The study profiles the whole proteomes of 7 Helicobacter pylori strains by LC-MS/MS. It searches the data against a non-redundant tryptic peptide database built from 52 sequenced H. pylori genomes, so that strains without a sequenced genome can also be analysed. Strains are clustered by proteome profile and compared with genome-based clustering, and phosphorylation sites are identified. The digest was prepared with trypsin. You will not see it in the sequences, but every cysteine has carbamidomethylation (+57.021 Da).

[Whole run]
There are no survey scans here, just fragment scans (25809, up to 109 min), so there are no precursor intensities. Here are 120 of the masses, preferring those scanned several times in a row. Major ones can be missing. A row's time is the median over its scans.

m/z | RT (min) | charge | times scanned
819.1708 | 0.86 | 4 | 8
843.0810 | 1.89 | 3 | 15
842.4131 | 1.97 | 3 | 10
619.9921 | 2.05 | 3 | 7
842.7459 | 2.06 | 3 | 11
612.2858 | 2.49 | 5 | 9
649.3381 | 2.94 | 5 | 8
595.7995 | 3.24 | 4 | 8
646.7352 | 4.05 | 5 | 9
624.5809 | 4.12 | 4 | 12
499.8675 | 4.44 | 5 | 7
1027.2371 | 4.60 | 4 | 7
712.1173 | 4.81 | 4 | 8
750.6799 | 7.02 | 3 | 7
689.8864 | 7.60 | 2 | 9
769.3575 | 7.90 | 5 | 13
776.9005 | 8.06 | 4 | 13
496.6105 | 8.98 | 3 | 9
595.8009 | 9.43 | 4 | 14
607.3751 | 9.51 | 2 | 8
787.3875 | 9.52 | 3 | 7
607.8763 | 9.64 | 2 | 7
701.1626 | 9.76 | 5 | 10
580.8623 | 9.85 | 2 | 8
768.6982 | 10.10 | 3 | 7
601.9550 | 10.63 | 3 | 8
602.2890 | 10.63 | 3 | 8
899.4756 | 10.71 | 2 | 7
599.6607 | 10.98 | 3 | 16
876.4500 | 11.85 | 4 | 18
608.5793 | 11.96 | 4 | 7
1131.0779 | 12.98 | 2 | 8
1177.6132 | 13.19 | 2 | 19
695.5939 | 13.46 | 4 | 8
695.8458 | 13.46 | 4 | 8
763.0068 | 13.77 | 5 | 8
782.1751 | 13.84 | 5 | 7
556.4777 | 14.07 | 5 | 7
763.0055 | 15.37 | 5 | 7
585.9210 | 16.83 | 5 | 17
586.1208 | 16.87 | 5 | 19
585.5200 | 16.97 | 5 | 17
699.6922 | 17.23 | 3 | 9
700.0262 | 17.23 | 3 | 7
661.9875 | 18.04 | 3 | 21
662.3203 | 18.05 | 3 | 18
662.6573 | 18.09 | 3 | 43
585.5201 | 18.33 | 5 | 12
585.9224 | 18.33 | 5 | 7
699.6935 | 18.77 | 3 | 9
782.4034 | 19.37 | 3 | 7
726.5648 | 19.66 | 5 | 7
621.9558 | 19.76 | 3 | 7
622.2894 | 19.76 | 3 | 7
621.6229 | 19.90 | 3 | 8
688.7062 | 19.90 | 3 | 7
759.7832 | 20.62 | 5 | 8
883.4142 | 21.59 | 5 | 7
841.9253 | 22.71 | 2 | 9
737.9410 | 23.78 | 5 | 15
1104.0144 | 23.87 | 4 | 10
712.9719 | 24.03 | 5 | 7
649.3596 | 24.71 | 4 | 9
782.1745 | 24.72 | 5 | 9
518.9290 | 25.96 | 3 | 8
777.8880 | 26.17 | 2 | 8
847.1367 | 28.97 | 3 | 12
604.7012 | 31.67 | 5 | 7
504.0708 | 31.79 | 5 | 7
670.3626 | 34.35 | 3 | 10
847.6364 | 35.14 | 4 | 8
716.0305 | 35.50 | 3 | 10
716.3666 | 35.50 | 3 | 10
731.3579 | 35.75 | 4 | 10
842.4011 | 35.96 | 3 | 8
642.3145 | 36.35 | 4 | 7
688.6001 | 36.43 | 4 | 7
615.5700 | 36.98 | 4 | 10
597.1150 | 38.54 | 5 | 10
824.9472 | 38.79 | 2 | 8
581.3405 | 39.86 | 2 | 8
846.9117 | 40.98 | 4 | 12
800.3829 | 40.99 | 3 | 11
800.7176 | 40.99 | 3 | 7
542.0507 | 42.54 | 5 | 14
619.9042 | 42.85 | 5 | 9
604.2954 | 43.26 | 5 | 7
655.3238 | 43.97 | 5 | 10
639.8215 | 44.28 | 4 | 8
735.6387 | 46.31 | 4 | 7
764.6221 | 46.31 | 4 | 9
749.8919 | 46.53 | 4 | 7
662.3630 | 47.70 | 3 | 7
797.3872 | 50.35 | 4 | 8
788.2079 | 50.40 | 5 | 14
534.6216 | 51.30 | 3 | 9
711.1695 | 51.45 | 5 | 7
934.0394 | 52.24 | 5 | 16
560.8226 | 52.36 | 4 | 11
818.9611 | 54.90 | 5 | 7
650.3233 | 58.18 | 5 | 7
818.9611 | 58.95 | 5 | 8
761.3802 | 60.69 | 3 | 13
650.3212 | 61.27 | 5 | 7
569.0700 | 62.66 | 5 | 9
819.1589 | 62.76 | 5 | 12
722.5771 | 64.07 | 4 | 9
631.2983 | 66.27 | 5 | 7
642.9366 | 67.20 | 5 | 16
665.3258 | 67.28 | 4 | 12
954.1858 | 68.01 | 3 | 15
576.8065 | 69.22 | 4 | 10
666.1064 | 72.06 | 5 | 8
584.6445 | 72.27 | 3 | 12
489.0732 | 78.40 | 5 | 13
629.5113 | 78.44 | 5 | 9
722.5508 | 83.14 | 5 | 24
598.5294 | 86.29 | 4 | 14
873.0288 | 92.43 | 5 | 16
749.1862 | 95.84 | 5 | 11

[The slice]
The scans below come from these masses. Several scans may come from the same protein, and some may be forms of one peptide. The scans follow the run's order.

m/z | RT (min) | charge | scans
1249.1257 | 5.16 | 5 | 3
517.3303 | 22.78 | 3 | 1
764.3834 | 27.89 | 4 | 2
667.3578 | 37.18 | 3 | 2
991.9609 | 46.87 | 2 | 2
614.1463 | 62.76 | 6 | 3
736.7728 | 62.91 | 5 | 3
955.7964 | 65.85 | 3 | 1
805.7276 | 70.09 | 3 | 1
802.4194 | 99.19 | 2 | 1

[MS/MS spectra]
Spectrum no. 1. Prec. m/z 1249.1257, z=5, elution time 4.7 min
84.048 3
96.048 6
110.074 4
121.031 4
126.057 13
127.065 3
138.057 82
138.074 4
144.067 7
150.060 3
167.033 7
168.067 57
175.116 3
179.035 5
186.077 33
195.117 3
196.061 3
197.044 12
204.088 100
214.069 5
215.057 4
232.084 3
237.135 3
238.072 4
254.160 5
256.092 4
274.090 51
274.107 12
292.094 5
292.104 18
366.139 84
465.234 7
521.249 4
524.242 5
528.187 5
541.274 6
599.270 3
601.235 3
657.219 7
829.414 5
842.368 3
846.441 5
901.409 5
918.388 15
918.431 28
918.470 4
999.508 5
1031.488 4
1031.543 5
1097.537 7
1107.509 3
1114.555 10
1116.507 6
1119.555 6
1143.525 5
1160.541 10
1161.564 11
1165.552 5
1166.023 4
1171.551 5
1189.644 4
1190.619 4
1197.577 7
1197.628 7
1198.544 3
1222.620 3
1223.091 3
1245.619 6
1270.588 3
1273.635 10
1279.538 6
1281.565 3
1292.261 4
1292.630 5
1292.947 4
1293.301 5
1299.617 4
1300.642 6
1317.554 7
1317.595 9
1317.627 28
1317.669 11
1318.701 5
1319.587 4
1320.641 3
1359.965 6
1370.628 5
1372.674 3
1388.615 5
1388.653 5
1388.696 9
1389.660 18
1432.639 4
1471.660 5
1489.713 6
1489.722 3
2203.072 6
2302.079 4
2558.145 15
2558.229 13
Peptide call: no reliable match

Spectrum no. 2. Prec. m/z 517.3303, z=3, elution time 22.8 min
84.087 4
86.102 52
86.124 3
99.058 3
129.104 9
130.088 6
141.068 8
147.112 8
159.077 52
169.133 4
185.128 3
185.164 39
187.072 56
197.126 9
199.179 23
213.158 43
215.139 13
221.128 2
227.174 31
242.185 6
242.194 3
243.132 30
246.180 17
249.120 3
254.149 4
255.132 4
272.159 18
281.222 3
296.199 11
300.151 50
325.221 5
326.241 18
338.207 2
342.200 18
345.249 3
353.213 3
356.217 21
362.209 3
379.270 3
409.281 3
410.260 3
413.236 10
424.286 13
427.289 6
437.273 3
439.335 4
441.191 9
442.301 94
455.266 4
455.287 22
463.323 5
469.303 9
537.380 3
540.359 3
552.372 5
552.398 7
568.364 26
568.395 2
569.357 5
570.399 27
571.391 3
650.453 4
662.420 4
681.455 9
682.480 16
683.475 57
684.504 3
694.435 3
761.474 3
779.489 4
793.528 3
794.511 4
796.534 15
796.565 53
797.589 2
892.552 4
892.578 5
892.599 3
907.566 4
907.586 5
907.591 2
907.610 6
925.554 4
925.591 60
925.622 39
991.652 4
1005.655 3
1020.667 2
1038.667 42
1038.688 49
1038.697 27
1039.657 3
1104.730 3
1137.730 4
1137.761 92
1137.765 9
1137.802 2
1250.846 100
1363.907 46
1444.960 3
Peptide call: DALLVLEILKPVVK - secure
Ion assignments:
m/z 130.088: y1-NH3
m/z 147.112: y1
m/z 159.077: a2
m/z 169.133: internal PV-CO
m/z 185.128: internal AL
m/z 185.164: internal LV-CO
m/z 187.072: b2
m/z 197.126: internal PV
m/z 199.179: internal LL-CO
m/z 213.158: internal LV
m/z 215.139: internal LE-CO
m/z 227.174: internal LL
m/z 242.185: internal LK
m/z 243.132: internal LE
m/z 246.180: y2
m/z 272.159: a3
m/z 296.199: internal PVV
m/z 300.151: b3
m/z 325.221: internal KPV
m/z 326.241: internal LLV
m/z 338.207: internal LEI-H2O
m/z 342.200: internal VLE
m/z 345.249: y3
m/z 356.217: internal LEI
m/z 413.236: b4
m/z 442.301: y4
m/z 455.287: internal LVLE
m/z 469.303: internal LEIL
m/z 570.399: y5
m/z 682.480: y12 2+
m/z 683.475: y6
m/z 796.565: y7
m/z 907.591: y8-H2O
m/z 925.622: y8
m/z 1020.667: y9-H2O
m/z 1038.688: y9
m/z 1137.761: y10
m/z 1250.846: y11
m/z 1363.907: y12

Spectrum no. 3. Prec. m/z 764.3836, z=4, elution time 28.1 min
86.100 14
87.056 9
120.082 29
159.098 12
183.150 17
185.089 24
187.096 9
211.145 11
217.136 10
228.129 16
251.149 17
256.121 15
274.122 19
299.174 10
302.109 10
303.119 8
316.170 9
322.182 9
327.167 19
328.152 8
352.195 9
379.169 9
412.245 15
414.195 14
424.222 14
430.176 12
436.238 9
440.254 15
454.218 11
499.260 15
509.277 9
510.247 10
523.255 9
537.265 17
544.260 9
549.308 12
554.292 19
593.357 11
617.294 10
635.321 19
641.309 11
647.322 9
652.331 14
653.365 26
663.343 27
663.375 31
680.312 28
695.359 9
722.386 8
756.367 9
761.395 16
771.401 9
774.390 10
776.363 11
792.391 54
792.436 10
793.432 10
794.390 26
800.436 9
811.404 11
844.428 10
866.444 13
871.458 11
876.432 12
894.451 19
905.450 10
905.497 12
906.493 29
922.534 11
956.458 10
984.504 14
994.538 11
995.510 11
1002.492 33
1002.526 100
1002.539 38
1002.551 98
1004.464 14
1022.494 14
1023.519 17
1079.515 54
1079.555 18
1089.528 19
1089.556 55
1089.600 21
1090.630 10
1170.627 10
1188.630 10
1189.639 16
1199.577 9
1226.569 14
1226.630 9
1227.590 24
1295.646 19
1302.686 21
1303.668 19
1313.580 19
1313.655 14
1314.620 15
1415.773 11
Peptide call: DWQLHITQGFSPSAALNVSPLENLNFR - secure
Ion assignments:
m/z 87.056: immonium N
m/z 120.082: immonium F
m/z 274.122: a2
m/z 302.109: b2
m/z 322.182: y2
m/z 327.167: internal PSAA
m/z 352.195: internal HIT
m/z 430.176: b3
m/z 436.238: y3
m/z 549.308: y4
m/z 554.292: internal PSAALN
m/z 663.343: y5
m/z 680.312: b5
m/z 774.390: y6-H2O
m/z 776.363: b6-NH3
m/z 792.391: y6
m/z 811.404: b15-H2O 2+
m/z 866.444: a7
m/z 871.458: y16 2+
m/z 876.432: b7-H2O
m/z 894.451: b7
m/z 905.497: y7
m/z 984.504: y8-H2O
m/z 1002.539: y8
m/z 1022.494: b8
m/z 1079.515: b9
m/z 1089.556: y9
m/z 1170.627: y10-H2O
m/z 1188.630: y10
m/z 1226.569: b10
m/z 1302.686: y11
m/z 1415.773: y12

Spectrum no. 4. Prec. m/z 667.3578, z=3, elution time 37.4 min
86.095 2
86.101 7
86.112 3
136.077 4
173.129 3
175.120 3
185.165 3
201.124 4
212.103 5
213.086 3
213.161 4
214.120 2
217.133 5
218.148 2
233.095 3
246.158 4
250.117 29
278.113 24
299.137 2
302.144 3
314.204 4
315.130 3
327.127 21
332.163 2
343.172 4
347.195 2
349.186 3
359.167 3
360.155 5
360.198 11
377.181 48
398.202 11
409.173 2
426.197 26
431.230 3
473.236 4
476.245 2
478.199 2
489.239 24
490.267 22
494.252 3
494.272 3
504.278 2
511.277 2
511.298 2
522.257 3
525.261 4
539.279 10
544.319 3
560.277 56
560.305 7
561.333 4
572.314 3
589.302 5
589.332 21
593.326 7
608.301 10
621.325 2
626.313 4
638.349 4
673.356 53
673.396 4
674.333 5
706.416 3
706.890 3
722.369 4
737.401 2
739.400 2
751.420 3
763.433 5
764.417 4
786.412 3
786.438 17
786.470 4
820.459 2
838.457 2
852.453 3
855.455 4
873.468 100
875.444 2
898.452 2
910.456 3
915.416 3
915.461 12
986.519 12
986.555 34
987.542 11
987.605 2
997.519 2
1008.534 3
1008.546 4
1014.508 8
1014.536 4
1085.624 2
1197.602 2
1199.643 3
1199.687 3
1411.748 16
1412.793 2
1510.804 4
Peptide call: NYVLVPDNVISLLAENAR - secure
Ion assignments:
m/z 86.095: immonium L/I
m/z 136.077: immonium Y
m/z 173.129: internal IS-CO
m/z 175.120: y1
m/z 185.165: internal VL-CO
m/z 201.124: internal IS
m/z 213.086: internal PD
m/z 213.161: internal VL
m/z 214.120: internal NV
m/z 246.158: y2
m/z 250.117: a2
m/z 278.113: b2
m/z 314.204: internal ISL
m/z 315.130: internal AEN
m/z 327.127: internal PDN
m/z 343.172: y3-NH3
m/z 349.186: a3
m/z 359.167: b3-H2O
m/z 360.155: b3-NH3
m/z 360.198: y3
m/z 377.181: b3
m/z 426.197: internal VPDN
m/z 473.236: b4-NH3
m/z 489.239: y4
m/z 490.267: b4
m/z 539.279: internal PDNVI
m/z 560.277: y5
m/z 561.333: a5
m/z 572.314: b5-NH3
m/z 589.332: b5
m/z 626.313: internal PDNVIS
m/z 673.356: y6
m/z 786.438: y7
m/z 855.455: y8-H2O
m/z 873.468: y8
m/z 915.461: b8
m/z 986.555: y9
m/z 1014.536: b9
m/z 1085.624: y10
m/z 1197.602: b11-NH3
m/z 1199.687: y11
m/z 1411.748: y13
m/z 1510.804: y14

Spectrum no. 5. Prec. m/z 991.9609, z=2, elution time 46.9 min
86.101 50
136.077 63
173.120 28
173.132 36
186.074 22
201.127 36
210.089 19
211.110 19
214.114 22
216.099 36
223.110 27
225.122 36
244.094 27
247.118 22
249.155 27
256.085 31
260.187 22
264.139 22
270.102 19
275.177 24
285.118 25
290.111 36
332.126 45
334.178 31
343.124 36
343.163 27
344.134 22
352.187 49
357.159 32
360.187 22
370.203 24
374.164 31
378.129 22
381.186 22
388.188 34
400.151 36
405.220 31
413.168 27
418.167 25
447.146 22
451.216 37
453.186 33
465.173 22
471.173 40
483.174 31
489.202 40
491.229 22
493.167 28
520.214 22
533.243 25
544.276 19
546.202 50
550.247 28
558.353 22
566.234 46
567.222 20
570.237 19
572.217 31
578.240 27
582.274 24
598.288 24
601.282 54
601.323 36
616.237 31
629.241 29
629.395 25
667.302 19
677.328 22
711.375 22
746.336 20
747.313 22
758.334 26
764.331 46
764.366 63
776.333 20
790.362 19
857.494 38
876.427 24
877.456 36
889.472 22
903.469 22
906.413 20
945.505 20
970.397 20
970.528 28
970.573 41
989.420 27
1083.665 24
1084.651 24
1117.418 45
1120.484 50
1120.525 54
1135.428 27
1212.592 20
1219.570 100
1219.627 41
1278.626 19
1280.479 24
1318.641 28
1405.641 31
Peptide call: SLDDFSVVNEIYGSYFK - probable
Ion assignments:
m/z 136.077: immonium Y
m/z 173.132: a2
m/z 201.127: b2
m/z 413.168: b4-H2O
m/z 544.276: y4
m/z 550.247: a5
m/z 578.240: b5
m/z 746.336: b7-H2O
m/z 764.331: b7
m/z 764.366: y6
m/z 877.456: y7
m/z 1120.525: y9
m/z 1219.570: b11

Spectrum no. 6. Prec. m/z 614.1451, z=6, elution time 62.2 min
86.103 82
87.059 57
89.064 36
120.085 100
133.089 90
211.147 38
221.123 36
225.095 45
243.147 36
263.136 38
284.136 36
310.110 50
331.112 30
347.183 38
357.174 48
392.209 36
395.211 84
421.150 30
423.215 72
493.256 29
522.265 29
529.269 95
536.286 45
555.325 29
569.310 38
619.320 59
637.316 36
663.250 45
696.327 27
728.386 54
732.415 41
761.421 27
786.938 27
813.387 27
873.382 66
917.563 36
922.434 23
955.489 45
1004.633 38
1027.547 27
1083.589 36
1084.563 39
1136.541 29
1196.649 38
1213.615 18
Peptide call: DHGLLTIVDNTFATPYCQNPLLLGADIVVHSGTK - uncertain
Ion assignments:
m/z 225.095: a2
m/z 310.110: b3
m/z 357.174: internal LGAD
m/z 392.209: y4
m/z 421.150: internal PYC
m/z 529.269: y5
m/z 536.286: b5
m/z 619.320: b6-H2O
m/z 637.316: b6
m/z 663.250: internal PYCQN
m/z 732.415: b7-H2O
m/z 1083.589: y11
m/z 1196.649: y12

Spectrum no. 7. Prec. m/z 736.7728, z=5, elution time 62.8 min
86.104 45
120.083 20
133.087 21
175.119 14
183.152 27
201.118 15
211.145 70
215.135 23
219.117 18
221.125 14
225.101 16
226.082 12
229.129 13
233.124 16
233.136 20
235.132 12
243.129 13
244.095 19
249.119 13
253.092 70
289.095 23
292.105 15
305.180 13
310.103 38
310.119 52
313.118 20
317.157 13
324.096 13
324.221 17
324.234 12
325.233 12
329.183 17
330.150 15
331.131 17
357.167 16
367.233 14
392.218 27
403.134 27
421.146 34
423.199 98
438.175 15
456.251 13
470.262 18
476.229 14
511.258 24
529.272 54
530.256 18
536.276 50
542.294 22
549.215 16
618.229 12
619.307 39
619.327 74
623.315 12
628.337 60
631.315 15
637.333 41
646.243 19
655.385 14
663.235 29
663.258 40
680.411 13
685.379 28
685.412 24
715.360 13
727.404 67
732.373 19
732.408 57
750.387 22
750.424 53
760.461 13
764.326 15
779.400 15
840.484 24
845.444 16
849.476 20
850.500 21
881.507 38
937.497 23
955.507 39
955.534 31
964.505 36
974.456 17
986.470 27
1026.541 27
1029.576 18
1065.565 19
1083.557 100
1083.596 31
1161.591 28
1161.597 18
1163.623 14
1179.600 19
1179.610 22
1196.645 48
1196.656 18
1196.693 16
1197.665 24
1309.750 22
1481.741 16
Peptide call: DHGLLTIVDNTFATPYCQNPLLLGADIVVHSGTK - secure
Ion assignments:
m/z 120.083: immonium F
m/z 211.145: internal PL
m/z 225.101: a2
m/z 253.092: b2
m/z 289.095: internal CQ
m/z 292.105: b3-H2O
m/z 305.180: y3
m/z 310.119: b3
m/z 392.218: y4
m/z 423.199: b4
m/z 511.258: y5-H2O
m/z 529.272: y5
m/z 536.276: b5
m/z 542.294: y11 2+
m/z 549.215: internal PYCQ
m/z 619.327: b6-H2O
m/z 628.337: y6
m/z 637.333: b6
m/z 655.385: y13 2+
m/z 663.258: internal PYCQN
m/z 727.404: y7
m/z 732.408: b7-H2O
m/z 750.424: b7
m/z 840.484: y8
m/z 849.476: b8
m/z 881.507: y17 2+
m/z 937.497: y9-H2O
m/z 955.534: y9
m/z 964.505: b9
m/z 1026.541: y10
m/z 1065.565: y11-H2O
m/z 1083.596: y11
m/z 1161.591: b11-H2O
m/z 1179.600: b11
m/z 1196.656: y12
m/z 1197.665: y12 13C
m/z 1309.750: y13
m/z 1481.741: b14-NH3

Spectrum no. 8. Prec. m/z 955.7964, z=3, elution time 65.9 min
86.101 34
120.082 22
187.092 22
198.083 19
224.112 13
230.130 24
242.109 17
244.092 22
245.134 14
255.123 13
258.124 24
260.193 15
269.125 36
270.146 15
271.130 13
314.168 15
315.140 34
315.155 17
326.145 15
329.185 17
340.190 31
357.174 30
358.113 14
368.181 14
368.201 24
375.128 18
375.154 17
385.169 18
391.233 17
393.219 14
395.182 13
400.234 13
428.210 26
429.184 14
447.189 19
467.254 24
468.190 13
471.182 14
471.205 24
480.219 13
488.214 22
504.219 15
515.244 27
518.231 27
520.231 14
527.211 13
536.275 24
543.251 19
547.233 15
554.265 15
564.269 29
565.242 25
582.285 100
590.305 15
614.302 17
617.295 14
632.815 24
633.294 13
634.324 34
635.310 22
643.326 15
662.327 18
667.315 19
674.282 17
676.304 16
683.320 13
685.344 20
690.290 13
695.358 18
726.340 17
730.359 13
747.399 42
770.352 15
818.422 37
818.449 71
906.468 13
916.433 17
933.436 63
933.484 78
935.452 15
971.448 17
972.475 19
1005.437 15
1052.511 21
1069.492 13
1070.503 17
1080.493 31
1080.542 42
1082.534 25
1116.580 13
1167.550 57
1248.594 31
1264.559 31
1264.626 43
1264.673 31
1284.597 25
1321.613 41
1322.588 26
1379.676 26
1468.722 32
Peptide call: AWGLSSTPGNVVDIFGPSFN[+0.9840]AINEMIK - secure
Ion assignments:
m/z 120.082: immonium F
m/z 230.130: a2
m/z 258.124: b2
m/z 260.193: y2
m/z 269.125: internal PGN
m/z 314.168: internal VVD
m/z 315.140: b3
m/z 357.174: internal INE
m/z 391.233: y3
m/z 428.210: internal NVVD
m/z 447.189: internal PSFN[+0.9840]
m/z 488.214: internal INEM
m/z 582.285: internal PGNVVD
m/z 617.295: y5-NH3
m/z 632.815: y11 2+
m/z 634.324: y5
m/z 685.344: b7-H2O
m/z 726.340: y13-NH3 2+
m/z 747.399: y6
m/z 818.449: y7
m/z 916.433: y8-NH3
m/z 933.484: y8
m/z 971.448: b10
m/z 1052.511: b11-H2O
m/z 1080.542: y9
m/z 1167.550: y10
m/z 1264.626: y11
m/z 1284.597: b13
m/z 1379.676: b14-H2O
m/z 1468.722: y13

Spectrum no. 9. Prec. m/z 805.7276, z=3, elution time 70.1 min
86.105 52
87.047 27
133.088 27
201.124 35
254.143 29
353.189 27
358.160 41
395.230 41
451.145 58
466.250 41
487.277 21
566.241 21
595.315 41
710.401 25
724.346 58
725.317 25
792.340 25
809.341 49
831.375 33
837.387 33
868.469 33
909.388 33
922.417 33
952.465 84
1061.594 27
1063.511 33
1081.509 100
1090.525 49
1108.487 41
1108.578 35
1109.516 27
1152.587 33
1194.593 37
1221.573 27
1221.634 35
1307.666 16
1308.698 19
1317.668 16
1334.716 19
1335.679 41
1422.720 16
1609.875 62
Peptide call: LSVGIEHEQDLLEDLEQ[+0.9840]AFTK - probable
Ion assignments:
m/z 201.124: b2
m/z 358.160: internal LED
m/z 395.230: y3
m/z 595.315: y5
m/z 724.346: y6
m/z 952.465: y8
m/z 1063.511: y9-H2O
m/z 1081.509: y9
m/z 1090.525: b10-H2O
m/z 1194.593: y10
m/z 1221.634: b11
m/z 1307.666: y11
m/z 1317.668: b12-NH3
m/z 1334.716: b12
m/z 1422.720: y12

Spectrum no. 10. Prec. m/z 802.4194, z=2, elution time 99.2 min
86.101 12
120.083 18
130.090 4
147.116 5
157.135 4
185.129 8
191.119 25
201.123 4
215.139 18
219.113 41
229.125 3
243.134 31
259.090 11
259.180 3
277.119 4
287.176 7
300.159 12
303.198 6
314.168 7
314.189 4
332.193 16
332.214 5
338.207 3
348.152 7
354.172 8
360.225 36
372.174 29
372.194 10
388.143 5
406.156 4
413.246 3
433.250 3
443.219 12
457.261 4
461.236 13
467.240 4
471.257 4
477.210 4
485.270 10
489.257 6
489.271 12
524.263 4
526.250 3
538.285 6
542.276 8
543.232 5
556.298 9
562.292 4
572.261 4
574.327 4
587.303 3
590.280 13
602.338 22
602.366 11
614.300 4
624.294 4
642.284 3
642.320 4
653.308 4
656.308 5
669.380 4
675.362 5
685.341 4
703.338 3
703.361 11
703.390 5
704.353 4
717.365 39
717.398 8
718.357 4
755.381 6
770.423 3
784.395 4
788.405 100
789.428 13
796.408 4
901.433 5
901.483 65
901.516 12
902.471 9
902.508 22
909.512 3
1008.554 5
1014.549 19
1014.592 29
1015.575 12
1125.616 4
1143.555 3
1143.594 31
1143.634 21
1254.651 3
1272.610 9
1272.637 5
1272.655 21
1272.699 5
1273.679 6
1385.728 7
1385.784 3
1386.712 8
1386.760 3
Peptide call: FALEELIADLEGGVK - secure
Ion assignments:
m/z 120.083: immonium F
m/z 147.116: y1
m/z 185.129: internal AL
m/z 191.119: a2
m/z 215.139: internal LE-CO
m/z 219.113: b2
m/z 243.134: internal LE
m/z 259.090: internal EE
m/z 303.198: y3
m/z 314.168: internal ALE
m/z 314.189: b3-H2O
m/z 332.193: b3
m/z 360.225: y4
m/z 372.174: internal LEE
m/z 443.219: b4-H2O
m/z 461.236: b4
m/z 471.257: y5-H2O
m/z 489.271: y5
m/z 572.261: b5-H2O
m/z 590.280: b5
m/z 602.338: y6
m/z 675.362: a6
m/z 685.341: b6-H2O
m/z 703.361: b6
m/z 717.365: y7
m/z 788.405: y8
m/z 901.483: y9
m/z 1014.592: y10
m/z 1125.616: y11-H2O
m/z 1143.634: y11
m/z 1254.651: y12-H2O
m/z 1272.655: y12
m/z 1385.728: y13

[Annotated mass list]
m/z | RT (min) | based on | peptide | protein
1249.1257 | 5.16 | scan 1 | no label | -
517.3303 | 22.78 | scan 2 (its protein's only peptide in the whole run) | DALLVLEILKPVVK | Dihydrofolate synthase/folylpolyglutamate synthase (A0A6F8ESS2) (rests on one peptide)
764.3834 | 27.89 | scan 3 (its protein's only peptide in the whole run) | DWQLHITQGFSPSAALNVSPLENLNFR | TonB-dependent receptor (A0A496H4W5) (rests on one peptide)
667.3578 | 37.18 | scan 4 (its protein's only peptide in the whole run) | NYVLVPDNVISLLAENAR | UPF0763 protein AA977_03070 (A0A1A9HCK4) (rests on one peptide)
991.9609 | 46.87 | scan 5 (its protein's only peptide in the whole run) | SLDDFSVVNEIYGSYFK | a variant or close relative of RidA family protein (A0AAE7P7Z1) (rests on one peptide)
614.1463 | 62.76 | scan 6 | DHGLLTIVDNTFATPYCQNPLLLGADIVVHSGTK (uncertain) | a variant or close relative of Cystathionine gamma-synthase (A0A438PVM0), if the peptide is right
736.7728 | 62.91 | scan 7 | DHGLLTIVDNTFATPYCQNPLLLGADIVVHSGTK | a variant or close relative of Cystathionine gamma-synthase (A0A438PVM0)
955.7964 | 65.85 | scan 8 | AWGLSSTPGNVVDIFGPSFN[+0.9840]AINEMIK | SabA N-terminal extracellular adhesion domain-containing protein (A0AAX0RKH3)
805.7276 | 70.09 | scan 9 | LSVGIEHEQDLLEDLEQ[+0.9840]AFTK | a variant or close relative of Cystathionine gamma-synthase (A0A438PVM0)
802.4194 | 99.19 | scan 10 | FALEELIADLEGGVK | Cystathionine gamma-synthase (A0A438PVM0)

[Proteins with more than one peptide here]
- Scans 7, 9 and 10: 3 peptides of Cystathionine gamma-synthase (ECC12_03140, A0A438PVM0) or of its close relatives. Scan 6 may belong here too.